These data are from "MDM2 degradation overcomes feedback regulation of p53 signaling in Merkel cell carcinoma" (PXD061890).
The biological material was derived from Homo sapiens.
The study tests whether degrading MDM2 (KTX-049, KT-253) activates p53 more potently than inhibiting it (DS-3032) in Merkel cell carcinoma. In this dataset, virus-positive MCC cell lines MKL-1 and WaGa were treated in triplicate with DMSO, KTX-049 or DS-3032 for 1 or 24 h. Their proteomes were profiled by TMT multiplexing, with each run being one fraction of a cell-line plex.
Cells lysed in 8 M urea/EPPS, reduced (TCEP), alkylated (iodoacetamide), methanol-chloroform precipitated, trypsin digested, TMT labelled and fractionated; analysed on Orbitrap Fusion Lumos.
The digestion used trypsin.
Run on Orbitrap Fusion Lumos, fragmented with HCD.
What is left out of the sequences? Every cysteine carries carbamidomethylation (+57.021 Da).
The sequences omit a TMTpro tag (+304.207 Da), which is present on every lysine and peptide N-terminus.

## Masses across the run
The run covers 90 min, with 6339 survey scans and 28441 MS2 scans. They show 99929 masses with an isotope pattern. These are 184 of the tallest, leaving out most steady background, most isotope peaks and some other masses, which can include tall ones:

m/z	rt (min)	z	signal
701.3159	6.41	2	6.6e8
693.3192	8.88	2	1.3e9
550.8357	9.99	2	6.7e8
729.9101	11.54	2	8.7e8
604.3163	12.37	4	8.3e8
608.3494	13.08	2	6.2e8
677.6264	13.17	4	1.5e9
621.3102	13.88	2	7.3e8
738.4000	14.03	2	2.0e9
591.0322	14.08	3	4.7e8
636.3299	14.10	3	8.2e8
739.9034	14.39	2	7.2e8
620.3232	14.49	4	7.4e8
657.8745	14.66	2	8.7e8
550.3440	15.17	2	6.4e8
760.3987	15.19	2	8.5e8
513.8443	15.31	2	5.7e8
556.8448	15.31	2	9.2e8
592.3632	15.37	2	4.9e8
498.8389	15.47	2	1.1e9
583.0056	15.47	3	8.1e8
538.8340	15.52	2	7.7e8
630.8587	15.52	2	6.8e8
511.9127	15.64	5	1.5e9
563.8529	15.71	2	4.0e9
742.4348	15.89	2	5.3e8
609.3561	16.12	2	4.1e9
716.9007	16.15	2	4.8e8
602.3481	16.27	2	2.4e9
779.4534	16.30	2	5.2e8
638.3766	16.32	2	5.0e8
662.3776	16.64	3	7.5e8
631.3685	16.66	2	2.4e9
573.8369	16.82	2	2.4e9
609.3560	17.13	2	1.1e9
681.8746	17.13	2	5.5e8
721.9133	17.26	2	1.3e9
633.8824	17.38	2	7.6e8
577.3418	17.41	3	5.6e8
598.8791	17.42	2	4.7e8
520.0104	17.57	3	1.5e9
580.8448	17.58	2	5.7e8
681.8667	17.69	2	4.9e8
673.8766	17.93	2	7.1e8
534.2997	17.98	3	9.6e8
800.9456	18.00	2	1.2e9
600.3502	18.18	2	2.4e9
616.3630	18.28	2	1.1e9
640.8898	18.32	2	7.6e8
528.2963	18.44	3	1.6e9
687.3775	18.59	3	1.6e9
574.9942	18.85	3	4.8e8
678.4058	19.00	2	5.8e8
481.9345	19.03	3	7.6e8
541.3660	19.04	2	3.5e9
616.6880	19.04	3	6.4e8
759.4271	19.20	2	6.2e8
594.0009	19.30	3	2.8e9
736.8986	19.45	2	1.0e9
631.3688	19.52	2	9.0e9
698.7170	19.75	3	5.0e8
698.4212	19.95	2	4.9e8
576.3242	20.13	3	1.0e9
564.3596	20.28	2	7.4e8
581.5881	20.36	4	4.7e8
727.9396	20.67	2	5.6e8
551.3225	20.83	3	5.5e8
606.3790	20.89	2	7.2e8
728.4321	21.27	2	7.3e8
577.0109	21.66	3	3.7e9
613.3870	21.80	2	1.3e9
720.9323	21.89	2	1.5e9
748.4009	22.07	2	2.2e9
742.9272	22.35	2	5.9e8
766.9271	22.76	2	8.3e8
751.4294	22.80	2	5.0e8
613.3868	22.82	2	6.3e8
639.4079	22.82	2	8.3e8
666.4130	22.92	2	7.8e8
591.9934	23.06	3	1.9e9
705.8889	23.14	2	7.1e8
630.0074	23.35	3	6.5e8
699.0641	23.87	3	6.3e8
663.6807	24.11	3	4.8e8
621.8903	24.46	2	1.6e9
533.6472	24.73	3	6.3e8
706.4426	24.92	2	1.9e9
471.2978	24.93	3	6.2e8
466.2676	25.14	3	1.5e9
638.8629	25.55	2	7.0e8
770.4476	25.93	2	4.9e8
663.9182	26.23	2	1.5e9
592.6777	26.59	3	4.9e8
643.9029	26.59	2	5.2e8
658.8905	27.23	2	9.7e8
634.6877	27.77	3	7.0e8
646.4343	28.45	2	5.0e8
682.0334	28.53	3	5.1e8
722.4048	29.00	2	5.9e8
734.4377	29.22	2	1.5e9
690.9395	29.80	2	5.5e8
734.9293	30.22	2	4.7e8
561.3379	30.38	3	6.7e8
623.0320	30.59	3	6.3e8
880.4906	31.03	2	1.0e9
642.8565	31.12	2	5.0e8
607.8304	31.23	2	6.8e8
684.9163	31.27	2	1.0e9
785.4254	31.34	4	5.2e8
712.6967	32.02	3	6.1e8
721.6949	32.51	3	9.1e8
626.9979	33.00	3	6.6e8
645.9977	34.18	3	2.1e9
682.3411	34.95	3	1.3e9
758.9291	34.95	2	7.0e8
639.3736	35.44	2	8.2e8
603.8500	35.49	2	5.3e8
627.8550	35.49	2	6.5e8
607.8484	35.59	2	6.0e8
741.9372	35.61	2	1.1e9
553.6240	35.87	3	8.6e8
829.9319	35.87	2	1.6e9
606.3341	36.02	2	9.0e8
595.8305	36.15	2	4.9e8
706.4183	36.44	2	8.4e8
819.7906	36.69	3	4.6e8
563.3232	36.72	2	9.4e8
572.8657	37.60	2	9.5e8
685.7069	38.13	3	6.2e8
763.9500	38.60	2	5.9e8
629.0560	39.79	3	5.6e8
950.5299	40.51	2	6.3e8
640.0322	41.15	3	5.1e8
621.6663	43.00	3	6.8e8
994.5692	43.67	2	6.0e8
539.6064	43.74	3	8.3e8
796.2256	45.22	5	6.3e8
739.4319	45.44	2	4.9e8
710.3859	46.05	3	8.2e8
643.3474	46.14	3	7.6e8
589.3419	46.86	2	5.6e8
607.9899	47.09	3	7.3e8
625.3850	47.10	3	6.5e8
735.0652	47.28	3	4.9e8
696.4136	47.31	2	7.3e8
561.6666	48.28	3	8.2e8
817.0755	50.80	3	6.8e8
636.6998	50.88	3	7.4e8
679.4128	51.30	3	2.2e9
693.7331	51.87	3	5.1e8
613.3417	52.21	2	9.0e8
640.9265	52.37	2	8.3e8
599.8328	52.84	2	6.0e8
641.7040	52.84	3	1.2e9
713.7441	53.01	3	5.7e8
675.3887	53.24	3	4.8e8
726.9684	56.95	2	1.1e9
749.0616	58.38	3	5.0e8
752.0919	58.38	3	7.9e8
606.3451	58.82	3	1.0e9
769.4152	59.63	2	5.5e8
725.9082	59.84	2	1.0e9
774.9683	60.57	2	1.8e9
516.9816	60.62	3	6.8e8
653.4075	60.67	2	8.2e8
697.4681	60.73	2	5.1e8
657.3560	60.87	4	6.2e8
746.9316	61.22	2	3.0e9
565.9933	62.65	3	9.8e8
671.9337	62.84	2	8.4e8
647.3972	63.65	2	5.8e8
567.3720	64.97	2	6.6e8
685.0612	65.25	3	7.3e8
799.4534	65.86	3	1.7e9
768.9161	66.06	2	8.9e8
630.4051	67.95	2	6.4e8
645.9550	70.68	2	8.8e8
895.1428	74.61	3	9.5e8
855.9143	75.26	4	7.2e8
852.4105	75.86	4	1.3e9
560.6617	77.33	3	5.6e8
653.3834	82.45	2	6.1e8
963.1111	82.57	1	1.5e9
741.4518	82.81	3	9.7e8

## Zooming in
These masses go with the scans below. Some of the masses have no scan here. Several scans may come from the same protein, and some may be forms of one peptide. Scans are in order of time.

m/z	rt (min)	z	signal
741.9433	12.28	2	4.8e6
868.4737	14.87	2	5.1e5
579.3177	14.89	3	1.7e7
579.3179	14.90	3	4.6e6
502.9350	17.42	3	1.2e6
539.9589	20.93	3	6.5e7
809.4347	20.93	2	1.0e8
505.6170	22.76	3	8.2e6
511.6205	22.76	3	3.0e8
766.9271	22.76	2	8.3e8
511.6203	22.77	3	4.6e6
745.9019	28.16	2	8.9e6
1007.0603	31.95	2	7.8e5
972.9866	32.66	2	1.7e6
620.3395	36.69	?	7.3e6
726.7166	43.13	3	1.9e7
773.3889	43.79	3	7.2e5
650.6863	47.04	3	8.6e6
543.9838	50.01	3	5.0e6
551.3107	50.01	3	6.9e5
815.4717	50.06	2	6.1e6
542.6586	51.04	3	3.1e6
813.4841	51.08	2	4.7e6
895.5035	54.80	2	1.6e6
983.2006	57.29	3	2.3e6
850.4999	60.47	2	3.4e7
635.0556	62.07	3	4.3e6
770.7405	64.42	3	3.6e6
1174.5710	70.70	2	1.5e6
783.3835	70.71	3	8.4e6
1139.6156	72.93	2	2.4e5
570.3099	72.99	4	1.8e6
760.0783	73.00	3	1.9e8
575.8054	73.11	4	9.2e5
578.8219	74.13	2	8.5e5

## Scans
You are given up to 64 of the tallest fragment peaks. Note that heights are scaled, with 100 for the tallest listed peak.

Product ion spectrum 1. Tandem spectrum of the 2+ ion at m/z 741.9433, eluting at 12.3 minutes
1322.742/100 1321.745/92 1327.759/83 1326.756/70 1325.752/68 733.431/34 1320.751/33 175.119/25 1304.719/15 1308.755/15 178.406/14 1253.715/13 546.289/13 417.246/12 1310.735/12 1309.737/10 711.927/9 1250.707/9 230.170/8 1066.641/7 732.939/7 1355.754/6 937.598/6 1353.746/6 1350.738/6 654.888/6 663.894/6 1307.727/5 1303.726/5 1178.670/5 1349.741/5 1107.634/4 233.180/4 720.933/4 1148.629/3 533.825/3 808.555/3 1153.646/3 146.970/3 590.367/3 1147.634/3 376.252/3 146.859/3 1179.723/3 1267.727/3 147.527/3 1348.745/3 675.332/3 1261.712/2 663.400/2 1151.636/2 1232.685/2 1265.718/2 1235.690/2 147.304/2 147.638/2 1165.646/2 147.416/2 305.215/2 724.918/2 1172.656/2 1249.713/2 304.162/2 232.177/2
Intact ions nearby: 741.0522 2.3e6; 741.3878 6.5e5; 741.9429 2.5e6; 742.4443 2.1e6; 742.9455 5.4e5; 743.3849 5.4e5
Suggested sequence: AKEELER
Conf.: near certain
From: Ezrin (EZR, P15311) (or a close relative)
Peak assignments: 175.119 is y_1+, 304.162 is y_2+, 417.246 is y_3+, 546.289 is y_4+, 675.332 is y_5+, 1107.634 is y_6+, 376.252 is b_1+, 808.555 is b_2+, 937.598 is b_3+, 1066.641 is b_4+, 533.825 is b_4++, 1179.723 is b_5+, 590.367 is b_5++, 654.888 is b_6++, 732.939 is p-H2O++, 733.431 is p-NH3++, 305.215 is intact tag

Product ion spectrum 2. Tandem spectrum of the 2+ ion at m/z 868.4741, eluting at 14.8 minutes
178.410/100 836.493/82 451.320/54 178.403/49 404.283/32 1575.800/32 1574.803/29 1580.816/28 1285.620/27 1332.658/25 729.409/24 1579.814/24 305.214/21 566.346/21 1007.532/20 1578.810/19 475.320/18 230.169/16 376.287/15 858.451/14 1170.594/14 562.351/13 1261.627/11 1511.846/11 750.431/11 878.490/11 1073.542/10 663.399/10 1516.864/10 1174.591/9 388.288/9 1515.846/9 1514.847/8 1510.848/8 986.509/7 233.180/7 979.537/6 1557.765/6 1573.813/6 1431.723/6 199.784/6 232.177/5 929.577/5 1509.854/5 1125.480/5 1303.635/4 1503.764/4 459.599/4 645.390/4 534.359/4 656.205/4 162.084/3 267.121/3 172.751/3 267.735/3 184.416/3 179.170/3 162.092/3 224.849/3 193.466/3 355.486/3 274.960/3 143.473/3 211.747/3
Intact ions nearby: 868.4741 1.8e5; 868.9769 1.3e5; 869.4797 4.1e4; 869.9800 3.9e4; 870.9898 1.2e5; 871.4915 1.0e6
Suggested sequence: VASTSQEYDK
Conf.: near certain
From: Cyclin-G-associated kinase (GAK, O14976)
Peak assignments: 451.320 is y_1+, 566.346 is y_2+, 729.409 is y_3+, 858.451 is y_4+, 986.509 is y_5+, 1073.542 is y_6+, 1174.591 is y_7+, 1261.627 is y_8+, 1332.658 is y_9+, 404.283 is b_1+, 475.320 is b_2+, 562.351 is b_3+, 663.399 is b_4+, 750.431 is b_5+, 878.490 is b_6+, 1007.532 is b_7+, 1170.594 is b_8+, 1285.620 is b_9+, 645.390 is b_4-H2O+, 376.287 is a_1+, 534.359 is a_3+, 979.537 is a_7+, 305.214 is intact tag

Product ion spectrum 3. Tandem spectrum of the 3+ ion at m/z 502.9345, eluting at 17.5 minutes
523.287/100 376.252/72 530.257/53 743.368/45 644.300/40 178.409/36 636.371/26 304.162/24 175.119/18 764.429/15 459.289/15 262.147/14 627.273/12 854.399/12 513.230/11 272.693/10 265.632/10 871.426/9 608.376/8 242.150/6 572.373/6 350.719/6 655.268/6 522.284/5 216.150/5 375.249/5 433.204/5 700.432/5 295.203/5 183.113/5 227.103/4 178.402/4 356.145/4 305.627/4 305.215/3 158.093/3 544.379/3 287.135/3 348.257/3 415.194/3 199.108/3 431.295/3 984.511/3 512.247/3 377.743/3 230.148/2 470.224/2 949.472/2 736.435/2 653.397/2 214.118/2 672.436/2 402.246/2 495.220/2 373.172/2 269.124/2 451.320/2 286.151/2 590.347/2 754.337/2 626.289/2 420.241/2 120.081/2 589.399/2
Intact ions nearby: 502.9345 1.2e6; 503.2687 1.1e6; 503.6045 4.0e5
Suggested sequence: AM[Oxidation]LQVNPEER
Conf.: near certain
From: Cyclin-G-associated kinase (GAK, O14976)
Peak assignments: 175.119 is y_1+, 304.162 is y_2+, 433.204 is y_3+, 530.257 is y_4+, 265.632 is y_4++, 644.300 is y_5+, 743.368 is y_6+, 871.426 is y_7+, 984.511 is y_8+, 376.252 is b_1+, 523.287 is b_2+, 636.371 is b_3+, 764.429 is b_4+, 158.093 is y_1-NH3+, 286.151 is y_2-H2O+, 287.135 is y_2-NH3+, 415.194 is y_3-H2O+, 512.247 is y_4-H2O+, 513.230 is y_4-NH3+, 626.289 is y_5-H2O+, 627.273 is y_5-NH3+, 854.399 is y_7-NH3+, 459.289 is b_2-CH4SO+, 572.373 is b_3-CH4SO+, 700.432 is b_4-CH4SO+, 348.257 is a_1+, 608.376 is a_3+, 736.435 is a_4+, 199.108 is int PE-CO, 214.118 is int VN, 227.103 is int PE, 242.150 is int LQ, 356.145 is int PEE, 305.215 is intact tag

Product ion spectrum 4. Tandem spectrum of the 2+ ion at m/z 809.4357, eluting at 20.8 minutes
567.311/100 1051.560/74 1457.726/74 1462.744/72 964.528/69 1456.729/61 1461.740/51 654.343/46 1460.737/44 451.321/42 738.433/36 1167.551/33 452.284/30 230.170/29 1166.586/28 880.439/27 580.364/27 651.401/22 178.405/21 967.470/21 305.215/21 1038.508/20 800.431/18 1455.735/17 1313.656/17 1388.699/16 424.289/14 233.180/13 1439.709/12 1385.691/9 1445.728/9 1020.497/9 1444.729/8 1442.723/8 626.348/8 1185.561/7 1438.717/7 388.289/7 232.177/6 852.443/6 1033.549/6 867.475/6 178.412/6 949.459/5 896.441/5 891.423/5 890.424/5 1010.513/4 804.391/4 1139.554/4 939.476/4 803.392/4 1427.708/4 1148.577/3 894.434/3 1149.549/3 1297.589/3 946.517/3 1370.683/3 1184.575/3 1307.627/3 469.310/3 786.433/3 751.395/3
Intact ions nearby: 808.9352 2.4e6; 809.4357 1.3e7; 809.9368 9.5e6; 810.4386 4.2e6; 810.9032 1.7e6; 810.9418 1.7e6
Suggested sequence: FDSPESAEK
Conf.: near certain
From: Myelin expression factor 2 (MYEF2, Q9P2K5)
Peak assignments: 451.321 is y_1+, 580.364 is y_2+, 651.401 is y_3+, 738.433 is y_4+, 867.475 is y_5+, 964.528 is y_6+, 1051.560 is y_7+, 1166.586 is y_8+, 452.284 is b_1+, 567.311 is b_2+, 654.343 is b_3+, 751.395 is b_4+, 880.439 is b_5+, 967.470 is b_6+, 1038.508 is b_7+, 1167.551 is b_8+, 946.517 is y_6-H2O+, 1033.549 is y_7-H2O+, 1148.577 is y_8-H2O+, 949.459 is b_6-H2O+, 1020.497 is b_7-H2O+, 1149.549 is b_8-H2O+, 424.289 is a_1+, 626.348 is a_3+, 852.443 is a_5+, 939.476 is a_6+, 1010.513 is a_7+, 1139.554 is a_8+, 800.431 is p-H2O++, 305.215 is intact tag

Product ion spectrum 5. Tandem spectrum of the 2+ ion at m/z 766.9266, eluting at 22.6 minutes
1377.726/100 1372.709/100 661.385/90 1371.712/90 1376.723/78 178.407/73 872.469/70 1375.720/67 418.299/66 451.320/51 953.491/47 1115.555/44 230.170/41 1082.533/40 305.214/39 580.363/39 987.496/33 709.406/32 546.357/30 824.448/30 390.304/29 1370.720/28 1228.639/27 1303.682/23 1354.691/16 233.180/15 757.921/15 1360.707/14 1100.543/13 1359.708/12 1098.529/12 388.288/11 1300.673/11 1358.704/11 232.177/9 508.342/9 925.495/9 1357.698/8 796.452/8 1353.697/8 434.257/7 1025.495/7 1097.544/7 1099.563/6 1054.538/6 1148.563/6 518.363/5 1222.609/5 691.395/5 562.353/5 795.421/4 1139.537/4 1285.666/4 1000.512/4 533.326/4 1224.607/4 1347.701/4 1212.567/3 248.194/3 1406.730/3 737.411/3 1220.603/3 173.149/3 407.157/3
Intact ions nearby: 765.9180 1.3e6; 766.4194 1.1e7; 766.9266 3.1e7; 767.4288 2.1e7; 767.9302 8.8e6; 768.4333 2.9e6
Suggested sequence: LQDYEEK
Conf.: near certain
From: Ezrin (EZR, P15311)
Peak assignments: 451.320 is y_1+, 580.363 is y_2+, 709.406 is y_3+, 872.469 is y_4+, 987.496 is y_5+, 1115.555 is y_6+, 418.299 is b_1+, 546.357 is b_2+, 661.385 is b_3+, 824.448 is b_4+, 953.491 is b_5+, 1082.533 is b_6+, 562.353 is y_2-H2O+, 691.395 is y_3-H2O+, 1097.544 is y_6-H2O+, 1098.529 is y_6-NH3+, 390.304 is a_1+, 518.363 is a_2+, 796.452 is a_4+, 925.495 is a_5+, 1054.538 is a_6+, 757.921 is p-H2O++, 407.157 is int QDY, 305.214 is intact tag

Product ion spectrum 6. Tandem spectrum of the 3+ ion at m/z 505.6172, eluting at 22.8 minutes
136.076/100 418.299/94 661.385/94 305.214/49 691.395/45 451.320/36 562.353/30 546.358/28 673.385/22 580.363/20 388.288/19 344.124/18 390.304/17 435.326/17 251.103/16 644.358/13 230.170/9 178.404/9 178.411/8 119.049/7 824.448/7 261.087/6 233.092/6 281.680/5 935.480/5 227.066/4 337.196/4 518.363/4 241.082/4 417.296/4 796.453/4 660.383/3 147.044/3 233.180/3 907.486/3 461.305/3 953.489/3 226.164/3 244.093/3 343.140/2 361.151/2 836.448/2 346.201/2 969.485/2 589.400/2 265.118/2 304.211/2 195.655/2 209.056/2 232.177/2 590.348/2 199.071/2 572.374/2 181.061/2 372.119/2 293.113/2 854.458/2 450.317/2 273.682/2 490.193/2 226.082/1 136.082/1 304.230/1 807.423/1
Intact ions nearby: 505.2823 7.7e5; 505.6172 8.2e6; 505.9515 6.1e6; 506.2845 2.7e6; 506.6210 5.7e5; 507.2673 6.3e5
Compared with scan 5, this peptide measures about 18.01 Da lighter. Shared peaks include scan 5's b_1+, b_2+, b_3+, b_4+, y_1+ and y_2+. Shifted by that mass: that scan's b_5+ to 935.480, y_3+ to 691.395, y_4+ to 854.458, y_5+ to 969.485.
Suggested sequence: LQDYE[Dehydrated]EK
Conf.: very likely
Could also be: LQDYEE[Dehydrated]K (long shot)
From: Ezrin (EZR, P15311)
Peak assignments for the leading candidate: 451.320 is y_1+, 226.164 is y_1++, 580.363 is y_2+, 691.395 is y_3+, 346.201 is y_3++, 854.458 is y_4+, 969.485 is y_5+, 418.299 is b_1+, 546.358 is b_2+, 661.385 is b_3+, 824.448 is b_4+, 935.480 is b_5+, 562.353 is y_2-H2O+, 281.680 is y_2-H2O++, 673.385 is y_3-H2O+, 337.196 is y_3-H2O++, 836.448 is y_4-H2O+, 644.358 is b_3-NH3+, 807.423 is b_4-NH3+, 390.304 is a_1+, 518.363 is a_2+, 796.453 is a_4+, 907.486 is a_5+, 241.082 is int E[Dehydrated]E, 244.093 is int QD, 136.076 is imm. Y, 305.214 is intact tag

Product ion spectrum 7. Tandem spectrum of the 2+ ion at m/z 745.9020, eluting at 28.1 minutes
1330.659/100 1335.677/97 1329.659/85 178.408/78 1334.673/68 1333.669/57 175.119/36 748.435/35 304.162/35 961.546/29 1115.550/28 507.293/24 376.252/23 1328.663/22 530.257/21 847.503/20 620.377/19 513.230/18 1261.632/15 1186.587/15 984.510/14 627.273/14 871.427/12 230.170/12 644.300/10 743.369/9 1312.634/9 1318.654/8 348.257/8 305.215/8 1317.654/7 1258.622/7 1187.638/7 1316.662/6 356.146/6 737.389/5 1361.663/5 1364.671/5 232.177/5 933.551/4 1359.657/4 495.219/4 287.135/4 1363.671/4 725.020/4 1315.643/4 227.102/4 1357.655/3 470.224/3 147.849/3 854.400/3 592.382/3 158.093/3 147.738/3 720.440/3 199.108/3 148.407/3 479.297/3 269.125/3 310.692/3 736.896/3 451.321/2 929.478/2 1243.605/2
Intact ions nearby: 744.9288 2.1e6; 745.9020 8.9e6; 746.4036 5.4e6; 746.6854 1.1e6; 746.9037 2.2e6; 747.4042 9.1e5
Against scan 3, this peptide measures about 15.99 Da lighter. Recurring here: that scan's b_1+, y_1+, y_2+, y_4+, y_5+, y_6+, y_7+ and y_8+. Shifted by that mass: scan 3's b_2+ to 507.293, b_3+ to 620.377, b_4+ to 748.435.
Suggested sequence: AMLQVNPEER
Conf.: near certain
From: Cyclin-G-associated kinase (GAK, O14976)
Peak assignments: 175.119 is y_1+, 304.162 is y_2+, 530.257 is y_4+, 644.300 is y_5+, 743.369 is y_6+, 871.427 is y_7+, 984.510 is y_8+, 1115.550 is y_9+, 376.252 is b_1+, 507.293 is b_2+, 620.377 is b_3+, 748.435 is b_4+, 847.503 is b_5+, 961.546 is b_6+, 1187.638 is b_8+, 158.093 is y_1-NH3+, 287.135 is y_2-NH3+, 513.230 is y_4-NH3+, 627.273 is y_5-NH3+, 854.400 is y_7-NH3+, 348.257 is a_1+, 479.297 is a_2+, 592.382 is a_3+, 720.440 is a_4+, 933.551 is a_6+, 736.896 is p-H2O++, 737.389 is p-NH3++, 356.146 is int PEE, 305.215 is intact tag

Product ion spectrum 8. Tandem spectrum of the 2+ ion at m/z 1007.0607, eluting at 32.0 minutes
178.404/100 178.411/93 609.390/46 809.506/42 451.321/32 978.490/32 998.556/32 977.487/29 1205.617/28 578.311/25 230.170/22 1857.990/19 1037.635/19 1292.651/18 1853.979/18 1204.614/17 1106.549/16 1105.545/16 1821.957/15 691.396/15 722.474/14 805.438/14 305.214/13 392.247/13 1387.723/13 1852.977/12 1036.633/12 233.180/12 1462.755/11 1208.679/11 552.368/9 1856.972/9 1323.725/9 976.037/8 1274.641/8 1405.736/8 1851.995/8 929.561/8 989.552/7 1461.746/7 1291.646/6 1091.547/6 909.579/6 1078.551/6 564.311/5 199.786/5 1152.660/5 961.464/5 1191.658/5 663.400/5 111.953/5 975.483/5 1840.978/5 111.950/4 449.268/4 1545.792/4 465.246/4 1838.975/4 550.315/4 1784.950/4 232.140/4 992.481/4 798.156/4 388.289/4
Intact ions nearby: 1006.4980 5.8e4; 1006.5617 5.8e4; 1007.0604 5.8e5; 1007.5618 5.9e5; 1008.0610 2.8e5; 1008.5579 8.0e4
Suggested sequence: SGELNGDQVSLGTK
Conf.: near certain
From: Protein CUSTOS (CUSTOS, Q96C57)
Peak assignments: 451.321 is y_1+, 552.368 is y_2+, 609.390 is y_3+, 722.474 is y_4+, 809.506 is y_5+, 1036.633 is y_7+, 1208.679 is y_9+, 392.247 is b_1+, 449.268 is b_2+, 578.311 is b_3+, 691.396 is b_4+, 805.438 is b_5+, 977.487 is b_7+, 1105.545 is b_8+, 1204.614 is b_9+, 1291.646 is b_10+, 1461.746 is b_12+, 1191.658 is y_9-NH3+, 550.315 is a_3+, 663.400 is a_4+, 998.556 is p-NH3++, 305.214 is intact tag, 978.490 is b_7+ isotope, 1106.549 is b_8+ isotope, 1462.755 is b_12+ isotope

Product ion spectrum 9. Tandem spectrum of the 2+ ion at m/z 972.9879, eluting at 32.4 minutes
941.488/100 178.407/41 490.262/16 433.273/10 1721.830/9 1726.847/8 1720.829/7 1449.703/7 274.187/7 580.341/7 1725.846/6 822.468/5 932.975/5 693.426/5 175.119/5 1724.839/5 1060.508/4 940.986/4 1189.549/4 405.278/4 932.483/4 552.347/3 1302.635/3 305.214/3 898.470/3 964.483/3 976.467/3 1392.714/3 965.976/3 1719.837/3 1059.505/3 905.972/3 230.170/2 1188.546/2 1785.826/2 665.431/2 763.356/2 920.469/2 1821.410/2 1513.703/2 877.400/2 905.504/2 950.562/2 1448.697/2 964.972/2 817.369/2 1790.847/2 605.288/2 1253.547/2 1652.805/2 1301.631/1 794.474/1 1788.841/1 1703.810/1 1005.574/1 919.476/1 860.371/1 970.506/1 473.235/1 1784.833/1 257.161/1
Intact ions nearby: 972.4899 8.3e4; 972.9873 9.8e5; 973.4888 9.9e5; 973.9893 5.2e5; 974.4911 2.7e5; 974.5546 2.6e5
Suggested sequence: QFIEM[Oxidation]VNGTDSEVR
Conf.: near certain
From: Ran-binding protein 9 (RANBP9, Q96S59)
Peak assignments: 175.119 is y_1+, 274.187 is y_2+, 490.262 is y_4+, 605.288 is y_5+, 763.356 is y_7+, 877.400 is y_8+, 976.467 is y_9+, 433.273 is b_1+, 580.341 is b_2+, 693.426 is b_3+, 822.468 is b_4+, 257.161 is y_2-NH3+, 473.235 is y_4-NH3+, 860.371 is y_8-NH3+, 1059.505 is y_10-CH4SO+, 1188.546 is y_11-CH4SO+, 1301.631 is y_12-CH4SO+, 1448.697 is y_13-CH4SO+, 905.504 is b_5-CH4SO+, 405.278 is a_1+, 552.347 is a_2+, 665.431 is a_3+, 794.474 is a_4+, 940.986 is p-CH4SO++, 305.214 is intact tag

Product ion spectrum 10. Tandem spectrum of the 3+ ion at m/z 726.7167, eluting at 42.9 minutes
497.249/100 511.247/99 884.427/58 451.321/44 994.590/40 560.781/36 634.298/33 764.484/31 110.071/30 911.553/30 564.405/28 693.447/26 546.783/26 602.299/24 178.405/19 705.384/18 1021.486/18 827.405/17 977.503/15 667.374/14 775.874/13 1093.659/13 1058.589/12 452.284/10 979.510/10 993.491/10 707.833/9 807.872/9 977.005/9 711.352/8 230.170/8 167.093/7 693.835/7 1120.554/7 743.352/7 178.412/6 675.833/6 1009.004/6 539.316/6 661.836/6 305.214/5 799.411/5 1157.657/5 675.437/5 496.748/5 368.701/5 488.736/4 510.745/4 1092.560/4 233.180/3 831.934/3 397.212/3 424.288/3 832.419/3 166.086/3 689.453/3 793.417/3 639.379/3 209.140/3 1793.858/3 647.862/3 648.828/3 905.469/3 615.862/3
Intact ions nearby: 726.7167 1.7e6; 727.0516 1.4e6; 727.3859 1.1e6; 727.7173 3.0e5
Suggested sequence: FSQCGHVM[Oxidation]FAEIK
Conf.: near certain
From: Myelin expression factor 2 (MYEF2, Q9P2K5)
Peak assignments: 451.321 is y_1+, 564.405 is y_2+, 693.447 is y_3+, 764.484 is y_4+, 911.553 is y_5+, 1058.589 is y_6+, 1157.657 is y_7+, 647.862 is y_8++, 452.284 is b_1+, 539.316 is b_2+, 667.374 is b_3+, 827.405 is b_4+, 884.427 is b_5+, 1021.486 is b_6+, 511.247 is b_6++, 1120.554 is b_7+, 560.781 is b_7++, 634.298 is b_8++, 707.833 is b_9++, 743.352 is b_10++, 807.872 is b_11++, 675.437 is y_3-H2O+, 994.590 is y_6-CH4SO+, 1093.659 is y_7-CH4SO+, 615.862 is y_8-CH4SO++, 424.288 is a_1+, 639.379 is a_3+, 799.411 is a_4+, 993.491 is a_6+, 1092.560 is a_7+, 705.384 is p-CH4SO+++, 110.071 is imm. H, 305.214 is intact tag

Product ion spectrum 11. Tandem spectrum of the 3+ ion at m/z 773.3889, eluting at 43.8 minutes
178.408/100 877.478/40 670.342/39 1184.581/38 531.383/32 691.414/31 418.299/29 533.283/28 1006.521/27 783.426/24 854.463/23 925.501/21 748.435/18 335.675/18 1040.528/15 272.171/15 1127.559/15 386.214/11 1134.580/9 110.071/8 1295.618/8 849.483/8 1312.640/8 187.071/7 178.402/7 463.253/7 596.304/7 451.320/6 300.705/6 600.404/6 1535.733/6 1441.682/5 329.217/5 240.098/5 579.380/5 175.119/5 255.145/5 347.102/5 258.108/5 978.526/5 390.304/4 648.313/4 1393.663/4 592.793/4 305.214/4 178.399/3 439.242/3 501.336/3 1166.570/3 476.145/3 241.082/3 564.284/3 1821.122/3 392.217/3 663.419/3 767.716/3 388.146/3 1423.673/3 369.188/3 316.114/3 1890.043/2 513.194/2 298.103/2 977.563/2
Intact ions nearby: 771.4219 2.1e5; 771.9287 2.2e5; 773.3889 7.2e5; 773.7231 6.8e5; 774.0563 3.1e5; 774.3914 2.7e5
Suggested sequence: LLCGEEQGSDAALHFNPR
Conf.: near certain
From: Galectin-7 (LGALS7, P47929)
Peak assignments: 175.119 is y_1+, 272.171 is y_2+, 386.214 is y_3+, 533.283 is y_4+, 670.342 is y_5+, 335.675 is y_5++, 783.426 is y_6+, 392.217 is y_6++, 854.463 is y_7+, 925.501 is y_8+, 463.253 is y_8++, 1040.528 is y_9+, 1127.559 is y_10+, 564.284 is y_10++, 1184.581 is y_11+, 592.793 is y_11++, 1312.640 is y_12+, 1441.682 is y_13+, 418.299 is b_1+, 531.383 is b_2+, 691.414 is b_3+, 748.435 is b_4+, 877.478 is b_5+, 1006.521 is b_6+, 1134.580 is b_7+, 1393.663 is b_10+, 1535.733 is b_12+, 255.145 is y_2-NH3+, 369.188 is y_3-NH3+, 1166.570 is y_11-H2O+, 1295.618 is y_12-NH3+, 648.313 is y_12-NH3++, 1423.673 is y_13-H2O+, 390.304 is a_1+, 663.419 is a_3+, 849.483 is a_5+, 978.526 is a_6+, 767.716 is p-NH3+++, 187.071 is int GE, 240.098 is int EQ-H2O, 258.108 is int EQ, 298.103 is int GEE-H2O, 316.114 is int GEE, 347.102 is int CGE, 388.146 is int QGSD, 476.145 is int CGEE, 110.071 is imm. H, 305.214 is intact tag

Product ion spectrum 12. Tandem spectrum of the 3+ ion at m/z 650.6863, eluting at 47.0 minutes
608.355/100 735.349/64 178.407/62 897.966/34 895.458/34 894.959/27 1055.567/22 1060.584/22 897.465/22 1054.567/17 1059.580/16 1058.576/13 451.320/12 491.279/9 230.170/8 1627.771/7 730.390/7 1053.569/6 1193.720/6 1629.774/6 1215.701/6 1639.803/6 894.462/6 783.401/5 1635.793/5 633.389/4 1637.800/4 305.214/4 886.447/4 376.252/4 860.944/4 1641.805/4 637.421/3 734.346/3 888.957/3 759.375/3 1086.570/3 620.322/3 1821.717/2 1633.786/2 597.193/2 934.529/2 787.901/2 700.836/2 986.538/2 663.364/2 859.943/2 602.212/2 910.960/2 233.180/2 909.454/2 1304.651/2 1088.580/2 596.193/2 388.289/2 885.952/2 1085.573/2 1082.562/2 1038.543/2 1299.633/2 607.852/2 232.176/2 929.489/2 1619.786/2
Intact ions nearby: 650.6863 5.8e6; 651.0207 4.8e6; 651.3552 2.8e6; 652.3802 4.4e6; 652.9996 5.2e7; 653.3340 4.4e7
Suggested sequence: not identified

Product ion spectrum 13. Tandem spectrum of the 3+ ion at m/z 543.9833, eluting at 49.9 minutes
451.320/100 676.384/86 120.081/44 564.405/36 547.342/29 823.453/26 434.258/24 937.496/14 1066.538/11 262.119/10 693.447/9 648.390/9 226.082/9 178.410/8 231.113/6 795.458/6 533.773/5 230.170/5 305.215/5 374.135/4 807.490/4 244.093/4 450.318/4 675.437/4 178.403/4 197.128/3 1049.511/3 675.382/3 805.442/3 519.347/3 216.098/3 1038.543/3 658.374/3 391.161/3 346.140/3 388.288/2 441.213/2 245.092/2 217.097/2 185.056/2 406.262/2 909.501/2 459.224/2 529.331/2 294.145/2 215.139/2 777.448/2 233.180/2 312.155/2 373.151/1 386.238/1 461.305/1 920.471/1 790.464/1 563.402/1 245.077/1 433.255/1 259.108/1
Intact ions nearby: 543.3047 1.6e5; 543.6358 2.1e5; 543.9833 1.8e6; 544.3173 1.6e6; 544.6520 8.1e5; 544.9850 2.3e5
Suggested sequence: ELEFNEIK
Conf.: near certain
From: DDB1- and CUL4-associated factor 11 (DCAF11, Q8TEB1)
Peak assignments: 451.320 is y_1+, 564.405 is y_2+, 693.447 is y_3+, 807.490 is y_4+, 434.258 is b_1+, 547.342 is b_2+, 676.384 is b_3+, 823.453 is b_4+, 937.496 is b_5+, 1066.538 is b_6+, 675.437 is y_3-H2O+, 790.464 is y_4-NH3+, 529.331 is b_2-H2O+, 658.374 is b_3-H2O+, 805.442 is b_4-H2O+, 920.471 is b_5-NH3+, 1049.511 is b_6-NH3+, 406.262 is a_1+, 519.347 is a_2+, 648.390 is a_3+, 795.458 is a_4+, 909.501 is a_5+, 1038.543 is a_6+, 216.098 is int NE-CO, 226.082 is int NE-H2O, 244.093 is int NE, 262.119 is int FN, 373.151 is int EFN-H2O, 391.161 is int EFN, 120.081 is imm. F, 305.215 is intact tag

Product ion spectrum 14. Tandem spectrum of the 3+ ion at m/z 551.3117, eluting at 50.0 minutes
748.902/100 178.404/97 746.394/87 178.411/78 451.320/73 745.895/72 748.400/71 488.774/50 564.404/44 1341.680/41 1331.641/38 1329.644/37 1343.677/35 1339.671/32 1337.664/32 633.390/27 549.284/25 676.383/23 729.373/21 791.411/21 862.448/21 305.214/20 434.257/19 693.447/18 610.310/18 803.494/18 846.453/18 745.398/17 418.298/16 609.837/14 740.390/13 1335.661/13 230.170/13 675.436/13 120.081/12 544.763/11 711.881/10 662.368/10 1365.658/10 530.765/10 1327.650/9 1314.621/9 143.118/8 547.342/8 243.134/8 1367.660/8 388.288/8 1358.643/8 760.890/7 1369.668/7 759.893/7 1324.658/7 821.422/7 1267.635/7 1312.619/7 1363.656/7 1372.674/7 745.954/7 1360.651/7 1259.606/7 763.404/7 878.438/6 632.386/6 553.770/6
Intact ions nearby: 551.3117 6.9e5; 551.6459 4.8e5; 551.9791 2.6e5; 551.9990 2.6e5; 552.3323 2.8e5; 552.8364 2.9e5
Against scan 13, this peptide measures about 21.99 Da heavier. Recurring here: that scan's b_1+, b_2+, b_3+, y_1+ and y_2+.
Suggested sequence: ELEFNEIK plus a sodium ion in place of a proton (+21.982 Da), site not determined
Conf.: very likely
From: DDB1- and CUL4-associated factor 11 (DCAF11, Q8TEB1)
Peak assignments: 451.320 is y_1+, 564.404 is y_2+, 488.774 is y_5++, 609.837 is y_7++, 434.257 is b_1+, 547.342 is b_2+, 676.383 is b_3+, 120.081 is imm. F, 305.214 is intact tag

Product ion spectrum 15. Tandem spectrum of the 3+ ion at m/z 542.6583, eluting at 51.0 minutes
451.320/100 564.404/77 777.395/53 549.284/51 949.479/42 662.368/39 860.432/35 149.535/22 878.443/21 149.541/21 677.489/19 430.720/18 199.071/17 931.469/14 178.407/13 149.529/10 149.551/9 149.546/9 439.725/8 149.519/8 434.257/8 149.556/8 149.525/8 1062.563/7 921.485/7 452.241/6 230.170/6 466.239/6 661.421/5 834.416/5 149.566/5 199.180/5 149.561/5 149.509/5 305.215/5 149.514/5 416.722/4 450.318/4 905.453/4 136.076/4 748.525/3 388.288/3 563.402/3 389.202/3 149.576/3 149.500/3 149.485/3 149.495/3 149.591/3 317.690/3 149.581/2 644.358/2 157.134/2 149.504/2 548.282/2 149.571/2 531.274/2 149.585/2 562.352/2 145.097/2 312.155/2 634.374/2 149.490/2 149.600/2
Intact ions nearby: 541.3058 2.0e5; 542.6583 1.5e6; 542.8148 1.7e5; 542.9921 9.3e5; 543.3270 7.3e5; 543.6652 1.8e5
Suggested sequence: EDIDTALLK
Conf.: near certain
From: Transforming growth factor-beta receptor-associated protein 1 (TGFBRAP1, Q8WUH2)
Peak assignments: 451.320 is y_1+, 564.404 is y_2+, 677.489 is y_3+, 748.525 is y_4+, 434.257 is b_1+, 549.284 is b_2+, 662.368 is b_3+, 777.395 is b_4+, 878.443 is b_5+, 949.479 is b_6+, 1062.563 is b_7+, 531.274 is b_2-H2O+, 644.358 is b_3-H2O+, 860.432 is b_5-H2O+, 931.469 is b_6-H2O+, 634.374 is a_3+, 921.485 is a_6+, 305.215 is intact tag

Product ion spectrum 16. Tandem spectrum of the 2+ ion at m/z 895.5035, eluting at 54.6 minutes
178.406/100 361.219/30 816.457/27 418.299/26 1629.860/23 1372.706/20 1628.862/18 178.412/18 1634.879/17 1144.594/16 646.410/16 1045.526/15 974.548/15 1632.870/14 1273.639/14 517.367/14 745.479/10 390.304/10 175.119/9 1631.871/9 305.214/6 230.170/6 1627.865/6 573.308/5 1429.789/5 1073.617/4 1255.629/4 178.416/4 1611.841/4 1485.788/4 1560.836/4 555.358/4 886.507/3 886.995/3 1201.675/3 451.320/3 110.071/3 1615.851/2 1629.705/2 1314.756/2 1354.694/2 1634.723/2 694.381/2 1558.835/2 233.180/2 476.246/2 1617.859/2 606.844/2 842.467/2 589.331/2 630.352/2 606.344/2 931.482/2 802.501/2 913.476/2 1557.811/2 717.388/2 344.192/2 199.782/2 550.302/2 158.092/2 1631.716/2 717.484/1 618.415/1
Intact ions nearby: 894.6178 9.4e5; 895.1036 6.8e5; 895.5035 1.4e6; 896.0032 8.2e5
Suggested sequence: LVEVGGDVQLDSVR
Conf.: near certain
From: Galectin-7 (LGALS7, P47929)
Peak assignments: 175.119 is y_1+, 361.219 is y_3+, 476.246 is y_4+, 589.331 is y_5+, 717.388 is y_6+, 816.457 is y_7+, 931.482 is y_8+, 1045.526 is y_10+, 1144.594 is y_11+, 1273.639 is y_12+, 1372.706 is y_13+, 418.299 is b_1+, 517.367 is b_2+, 646.410 is b_3+, 745.479 is b_4+, 802.501 is b_5+, 974.548 is b_7+, 1073.617 is b_8+, 1201.675 is b_9+, 1314.756 is b_10+, 1429.789 is b_11+, 158.092 is y_1-NH3+, 344.192 is y_3-NH3+, 913.476 is y_8-H2O+, 1255.629 is y_12-H2O+, 1354.694 is y_13-H2O+, 390.304 is a_1+, 618.415 is a_3+, 717.484 is a_4+, 886.995 is p-NH3++, 305.214 is intact tag

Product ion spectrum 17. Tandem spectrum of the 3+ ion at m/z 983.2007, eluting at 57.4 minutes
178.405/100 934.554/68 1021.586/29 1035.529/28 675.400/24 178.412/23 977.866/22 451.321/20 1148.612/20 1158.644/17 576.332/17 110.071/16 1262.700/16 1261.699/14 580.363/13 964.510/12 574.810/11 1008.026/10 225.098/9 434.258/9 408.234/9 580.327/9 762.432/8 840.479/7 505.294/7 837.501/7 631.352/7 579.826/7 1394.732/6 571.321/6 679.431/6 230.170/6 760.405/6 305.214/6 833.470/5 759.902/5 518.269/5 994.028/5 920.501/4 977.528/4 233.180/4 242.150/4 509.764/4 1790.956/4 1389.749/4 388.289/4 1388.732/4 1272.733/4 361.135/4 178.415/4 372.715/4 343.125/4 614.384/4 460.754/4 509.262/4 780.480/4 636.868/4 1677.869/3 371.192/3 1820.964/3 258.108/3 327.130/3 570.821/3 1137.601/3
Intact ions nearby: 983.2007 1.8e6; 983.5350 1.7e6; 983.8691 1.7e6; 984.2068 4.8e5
Suggested sequence: EAAVSASDILQESAIHSPGTVEK
Conf.: near certain
From: Protein CUSTOS (CUSTOS, Q96C57)
Peak assignments: 451.321 is y_1+, 580.363 is y_2+, 679.431 is y_3+, 780.480 is y_4+, 837.501 is y_5+, 934.554 is y_6+, 1021.586 is y_7+, 1158.644 is y_8+, 579.826 is y_8++, 434.258 is b_1+, 505.294 is b_2+, 576.332 is b_3+, 675.400 is b_4+, 762.432 is b_5+, 833.470 is b_6+, 920.501 is b_7+, 1035.529 is b_8+, 1148.612 is b_9+, 1261.699 is b_10+, 1389.749 is b_11+, 570.821 is y_8-H2O++, 977.528 is p-NH3+++, 225.098 is int HS, 242.150 is int LQ, 258.108 is int QE, 361.135 is int SASD, 371.192 is int LQE, 110.071 is imm. H, 305.214 is intact tag, 580.327 is y_8++ isotope, 1262.700 is b_10+ isotope

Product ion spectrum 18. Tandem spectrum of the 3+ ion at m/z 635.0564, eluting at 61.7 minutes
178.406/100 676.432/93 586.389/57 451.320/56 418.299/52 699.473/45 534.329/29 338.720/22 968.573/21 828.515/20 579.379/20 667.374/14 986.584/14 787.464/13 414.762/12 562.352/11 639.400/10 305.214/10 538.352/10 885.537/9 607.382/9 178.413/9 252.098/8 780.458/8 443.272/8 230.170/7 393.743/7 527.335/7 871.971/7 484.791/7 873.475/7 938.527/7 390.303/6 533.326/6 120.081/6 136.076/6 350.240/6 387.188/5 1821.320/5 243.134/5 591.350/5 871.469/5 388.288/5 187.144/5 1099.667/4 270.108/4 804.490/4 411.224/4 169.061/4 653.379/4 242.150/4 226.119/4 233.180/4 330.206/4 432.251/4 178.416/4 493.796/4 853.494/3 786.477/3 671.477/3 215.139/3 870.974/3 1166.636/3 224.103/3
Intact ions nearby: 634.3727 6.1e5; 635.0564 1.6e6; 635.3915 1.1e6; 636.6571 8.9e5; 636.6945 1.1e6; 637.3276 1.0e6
Suggested sequence: LPALEGTLQPQK
Conf.: near certain
From: [F-actin]-monooxygenase MICAL3 (MICAL3, Q7RTP6)
Peak assignments: 451.320 is y_1+, 579.379 is y_2+, 676.432 is y_3+, 338.720 is y_3++, 804.490 is y_4+, 418.299 is b_1+, 586.389 is b_3+, 699.473 is b_4+, 828.515 is b_5+, 885.537 is b_6+, 986.584 is b_7+, 1099.667 is b_8+, 562.352 is y_2-NH3+, 330.206 is y_3-NH3++, 786.477 is y_4-H2O+, 787.464 is y_4-NH3+, 968.573 is b_7-H2O+, 390.303 is a_1+, 671.477 is a_4+, 187.144 is int TL-CO, 215.139 is int TL, 226.119 is int QP, 242.150 is int LQ, 243.134 is int LE, 411.224 is int PALE, 305.214 is intact tag

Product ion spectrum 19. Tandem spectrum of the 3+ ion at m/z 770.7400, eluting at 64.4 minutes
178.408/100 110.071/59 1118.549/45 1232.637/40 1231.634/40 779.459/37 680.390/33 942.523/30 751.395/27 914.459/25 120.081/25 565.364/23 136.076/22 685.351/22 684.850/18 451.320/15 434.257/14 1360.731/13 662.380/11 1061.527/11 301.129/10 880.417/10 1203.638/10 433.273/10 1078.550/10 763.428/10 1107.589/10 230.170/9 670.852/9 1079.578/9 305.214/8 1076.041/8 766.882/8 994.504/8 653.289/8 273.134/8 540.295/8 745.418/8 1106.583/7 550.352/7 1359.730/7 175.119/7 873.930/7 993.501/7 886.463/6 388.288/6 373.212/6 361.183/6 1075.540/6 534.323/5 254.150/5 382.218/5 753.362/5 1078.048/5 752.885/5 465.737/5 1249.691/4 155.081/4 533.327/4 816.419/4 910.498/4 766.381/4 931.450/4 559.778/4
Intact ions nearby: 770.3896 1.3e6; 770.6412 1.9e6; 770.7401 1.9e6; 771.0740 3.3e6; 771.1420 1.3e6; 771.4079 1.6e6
Suggested sequence: EVW[Dioxidation]YFGLHYVDNK
Conf.: very likely
From: Ezrin (EZR, P15311)
Peak assignments: 451.320 is y_1+, 565.364 is y_2+, 680.390 is y_3+, 779.459 is y_4+, 942.523 is y_5+, 1079.578 is y_6+, 540.295 is y_6++, 1249.691 is y_8+, 434.257 is b_1+, 533.327 is b_2+, 751.395 is b_3+, 914.459 is b_4+, 1061.527 is b_5+, 1118.549 is b_6+, 1231.634 is b_7+, 684.850 is b_8++, 766.381 is b_9++, 662.380 is y_3-H2O+, 886.463 is a_4+, 1203.638 is a_7+, 273.134 is int HY-CO, 301.129 is int HY, 110.071 is imm. H, 120.081 is imm. F, 136.076 is imm. Y, 305.214 is intact tag, 685.351 is b_8++ isotope, 1232.637 is b_7+ isotope

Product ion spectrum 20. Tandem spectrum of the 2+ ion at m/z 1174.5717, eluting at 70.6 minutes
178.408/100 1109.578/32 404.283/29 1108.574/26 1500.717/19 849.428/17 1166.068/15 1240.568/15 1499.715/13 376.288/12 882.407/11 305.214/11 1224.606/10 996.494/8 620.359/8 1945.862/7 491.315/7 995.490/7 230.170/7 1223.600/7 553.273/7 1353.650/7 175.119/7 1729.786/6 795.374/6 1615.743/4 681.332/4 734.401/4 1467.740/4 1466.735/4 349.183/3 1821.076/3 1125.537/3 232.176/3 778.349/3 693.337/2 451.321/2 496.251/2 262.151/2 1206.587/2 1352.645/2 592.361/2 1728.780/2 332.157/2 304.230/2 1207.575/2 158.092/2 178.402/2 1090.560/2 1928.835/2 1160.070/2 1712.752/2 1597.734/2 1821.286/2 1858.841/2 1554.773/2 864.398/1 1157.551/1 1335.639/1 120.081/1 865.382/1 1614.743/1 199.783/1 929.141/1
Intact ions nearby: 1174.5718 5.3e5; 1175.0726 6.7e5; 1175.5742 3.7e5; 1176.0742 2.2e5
Suggested sequence: VSENDFEDLLSNQGFSSR
Conf.: near certain
From: Cyclin-G-associated kinase (GAK, O14976)
Peak assignments: 175.119 is y_1+, 262.151 is y_2+, 349.183 is y_3+, 496.251 is y_4+, 553.273 is y_5+, 681.332 is y_6+, 795.374 is y_7+, 882.407 is y_8+, 995.490 is y_9+, 1108.574 is y_10+, 1223.600 is y_11+, 1352.645 is y_12+, 1499.715 is y_13+, 1614.743 is y_14+, 1728.780 is y_15+, 404.283 is b_1+, 491.315 is b_2+, 620.359 is b_3+, 734.401 is b_4+, 849.428 is b_5+, 996.494 is b_6+, 1125.537 is b_7+, 1240.568 is b_8+, 1353.650 is b_9+, 1466.735 is b_10+, 158.092 is y_1-NH3+, 332.157 is y_3-NH3+, 778.349 is y_7-NH3+, 864.398 is y_8-H2O+, 865.382 is y_8-NH3+, 1090.560 is y_10-H2O+, 1335.639 is b_9-H2O+, 376.288 is a_1+, 592.361 is a_3+, 1166.068 is p-NH3++, 120.081 is imm. F, 305.214 is intact tag, 1109.578 is y_10+ isotope, 1467.740 is b_10+ isotope, 1500.717 is y_13+ isotope

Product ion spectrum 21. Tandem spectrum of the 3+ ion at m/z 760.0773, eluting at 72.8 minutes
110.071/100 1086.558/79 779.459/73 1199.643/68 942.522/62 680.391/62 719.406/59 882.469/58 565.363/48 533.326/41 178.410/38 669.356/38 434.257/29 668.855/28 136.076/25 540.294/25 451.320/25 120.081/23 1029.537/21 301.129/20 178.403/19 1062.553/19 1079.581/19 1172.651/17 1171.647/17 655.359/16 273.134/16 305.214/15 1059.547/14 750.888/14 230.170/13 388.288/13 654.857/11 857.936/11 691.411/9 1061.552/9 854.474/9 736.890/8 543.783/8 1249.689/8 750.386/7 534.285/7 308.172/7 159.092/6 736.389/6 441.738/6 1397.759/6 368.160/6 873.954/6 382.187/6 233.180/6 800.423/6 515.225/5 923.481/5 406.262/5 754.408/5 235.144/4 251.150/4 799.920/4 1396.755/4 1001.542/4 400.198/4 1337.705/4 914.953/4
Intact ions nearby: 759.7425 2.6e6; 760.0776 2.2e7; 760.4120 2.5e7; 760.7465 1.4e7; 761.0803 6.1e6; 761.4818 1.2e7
Against scan 19, this peptide measures about 31.99 Da lighter. The peaks in common include scan 19's y_1+, y_2+, y_3+, y_4+, y_5+, y_6+, y_6++ and y_8+. Shifted by that mass: scan 19's b_3+ to 719.406, b_4+ to 882.469, b_5+ to 1029.537, b_6+ to 1086.558, b_7+ to 1199.643.
Suggested sequence: EVWYFGLHYVDNK
Conf.: near certain
From: Ezrin (EZR, P15311)
Peak assignments: 451.320 is y_1+, 565.363 is y_2+, 680.391 is y_3+, 779.459 is y_4+, 942.522 is y_5+, 1079.581 is y_6+, 540.294 is y_6++, 1249.689 is y_8+, 1396.755 is y_9+, 434.257 is b_1+, 533.326 is b_2+, 719.406 is b_3+, 882.469 is b_4+, 1029.537 is b_5+, 1086.558 is b_6+, 1199.643 is b_7+, 668.855 is b_8++, 750.386 is b_9++, 799.920 is b_10++, 1062.553 is y_6-NH3+, 406.262 is a_1+, 691.411 is a_3+, 854.474 is a_4+, 1001.542 is a_5+, 1171.647 is a_7+, 754.408 is p-NH3+++, 251.150 is int LH, 273.134 is int HY-CO, 301.129 is int HY, 308.172 is int GLH, 368.160 is int YFG, 400.198 is int HYV, 515.225 is int HYVD, 110.071 is imm. H, 120.081 is imm. F, 136.076 is imm. Y, 159.092 is imm. W, 305.214 is intact tag, 669.356 is b_8++ isotope, 800.423 is b_10++ isotope, 1172.651 is a_7+ isotope, 1397.759 is y_9+ isotope

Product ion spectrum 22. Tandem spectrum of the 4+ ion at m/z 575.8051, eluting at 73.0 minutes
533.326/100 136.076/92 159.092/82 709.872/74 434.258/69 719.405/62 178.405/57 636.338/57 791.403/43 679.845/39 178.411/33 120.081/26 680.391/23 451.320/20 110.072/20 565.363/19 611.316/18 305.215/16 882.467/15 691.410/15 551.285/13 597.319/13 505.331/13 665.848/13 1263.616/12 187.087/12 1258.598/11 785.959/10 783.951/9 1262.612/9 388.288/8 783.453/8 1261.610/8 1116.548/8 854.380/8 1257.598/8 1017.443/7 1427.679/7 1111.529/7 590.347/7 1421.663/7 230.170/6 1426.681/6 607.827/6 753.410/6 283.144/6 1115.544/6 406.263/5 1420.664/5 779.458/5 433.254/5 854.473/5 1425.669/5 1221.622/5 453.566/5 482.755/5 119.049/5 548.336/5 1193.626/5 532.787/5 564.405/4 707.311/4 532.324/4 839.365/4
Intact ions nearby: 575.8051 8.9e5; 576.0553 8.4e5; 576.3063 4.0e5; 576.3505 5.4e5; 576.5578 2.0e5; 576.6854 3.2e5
Suggested sequence: unidentified

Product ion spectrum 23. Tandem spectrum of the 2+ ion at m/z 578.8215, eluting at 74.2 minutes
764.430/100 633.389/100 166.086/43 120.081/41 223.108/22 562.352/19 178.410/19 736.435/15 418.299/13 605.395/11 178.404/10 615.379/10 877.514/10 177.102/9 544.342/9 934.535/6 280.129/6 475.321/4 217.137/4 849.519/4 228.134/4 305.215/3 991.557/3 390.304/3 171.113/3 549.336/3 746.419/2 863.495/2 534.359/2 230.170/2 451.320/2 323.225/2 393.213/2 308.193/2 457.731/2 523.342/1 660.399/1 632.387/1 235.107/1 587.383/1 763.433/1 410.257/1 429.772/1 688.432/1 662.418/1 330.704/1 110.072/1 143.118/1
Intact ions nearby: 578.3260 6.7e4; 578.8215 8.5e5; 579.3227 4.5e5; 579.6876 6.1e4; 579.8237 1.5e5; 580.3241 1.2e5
Suggested sequence: LGSAMIGGF
Conf.: near certain
From: Myelin expression factor 2 (MYEF2, Q9P2K5)
Peak assignments: 166.086 is y_1+, 223.108 is y_2+, 280.129 is y_3+, 393.213 is y_4+, 418.299 is b_1+, 475.321 is b_2+, 562.352 is b_3+, 633.389 is b_4+, 764.430 is b_5+, 877.514 is b_6+, 934.535 is b_7+, 991.557 is b_8+, 544.342 is b_3-H2O+, 615.379 is b_4-H2O+, 746.419 is b_5-H2O+, 390.304 is a_1+, 534.359 is a_3+, 605.395 is a_4+, 736.435 is a_5+, 849.519 is a_6+, 143.118 is int IG-CO, 171.113 is int IG, 228.134 is int IGG, 120.081 is imm. F, 305.215 is intact tag

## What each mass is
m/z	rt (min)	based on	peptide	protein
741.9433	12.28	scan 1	AKEELER	EZR (or a close relative)
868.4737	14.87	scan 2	VASTSQEYDK	GAK
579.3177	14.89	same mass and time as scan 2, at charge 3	VASTSQEYDK	GAK
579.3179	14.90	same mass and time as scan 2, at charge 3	VASTSQEYDK	GAK
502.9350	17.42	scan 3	AM[Oxidation]LQVNPEER	GAK
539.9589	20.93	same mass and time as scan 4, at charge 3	FDSPESAEK	MYEF2
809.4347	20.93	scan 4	FDSPESAEK	MYEF2
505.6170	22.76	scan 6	LQDYE[Dehydrated]EK (site uncertain)	EZR
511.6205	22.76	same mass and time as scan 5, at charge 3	LQDYEEK	EZR
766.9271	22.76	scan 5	LQDYEEK	EZR
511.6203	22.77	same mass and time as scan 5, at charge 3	LQDYEEK	EZR
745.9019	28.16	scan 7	AMLQVNPEER	GAK
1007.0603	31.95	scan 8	SGELNGDQVSLGTK	CUSTOS
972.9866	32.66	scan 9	QFIEM[Oxidation]VNGTDSEVR	RANBP9
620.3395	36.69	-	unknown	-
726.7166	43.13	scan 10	FSQCGHVM[Oxidation]FAEIK	MYEF2
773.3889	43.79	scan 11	LLCGEEQGSDAALHFNPR	LGALS7
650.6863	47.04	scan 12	unknown	-
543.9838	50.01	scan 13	ELEFNEIK	DCAF11
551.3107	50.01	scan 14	ELEFNEIK plus a sodium ion in place of a proton (+21.982 Da), site not determined	DCAF11
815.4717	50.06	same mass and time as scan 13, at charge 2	ELEFNEIK	DCAF11
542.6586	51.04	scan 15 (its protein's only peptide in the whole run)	EDIDTALLK	TGFBRAP1 (rests on one peptide)
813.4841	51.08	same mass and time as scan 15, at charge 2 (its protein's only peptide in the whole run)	EDIDTALLK	TGFBRAP1 (rests on one peptide)
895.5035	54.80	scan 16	LVEVGGDVQLDSVR	LGALS7
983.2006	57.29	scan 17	EAAVSASDILQESAIHSPGTVEK	CUSTOS
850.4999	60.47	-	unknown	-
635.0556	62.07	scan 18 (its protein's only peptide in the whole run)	LPALEGTLQPQK	MICAL3 (rests on one peptide)
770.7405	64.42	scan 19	EVW[Dioxidation]YFGLHYVDNK	EZR
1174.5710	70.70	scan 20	VSENDFEDLLSNQGFSSR	GAK
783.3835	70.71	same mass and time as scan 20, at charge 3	VSENDFEDLLSNQGFSSR	GAK
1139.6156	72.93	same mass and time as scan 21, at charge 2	EVWYFGLHYVDNK	EZR
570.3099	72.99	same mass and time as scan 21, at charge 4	EVWYFGLHYVDNK	EZR
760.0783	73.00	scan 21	EVWYFGLHYVDNK	EZR
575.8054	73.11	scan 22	unknown	-
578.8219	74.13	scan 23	LGSAMIGGF	MYEF2

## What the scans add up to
- Scans 1, 5, 6, 19 and 21: 3 peptides of Ezrin (EZR, P15311). These scans cover residues 41-53, 351-357 and 399-405 of its 586 residues. 1 of the peptides could also come from a close relative.
- Scans 2, 3, 7 and 20: 3 peptides of Cyclin-G-associated kinase (GAK, O14976). These scans cover residues 294-303, 608-617 and 1175-1192 of its 1311 residues.
- Scans 4, 10 and 23: 3 peptides of Myelin expression factor 2 (MYEF2, Q9P2K5). These scans cover residues 435-443, 543-555 and 569-577 of its 600 residues.
- Scans 8 and 17: 2 peptides of Protein CUSTOS (CUSTOS, Q96C57). These scans cover residues 163-185 and 223-236 of its 262 residues.
- Scans 11 and 16: 2 peptides of Galectin-7 (LGALS7, P47929). These scans cover residues 37-54 and 121-134 of its 136 residues.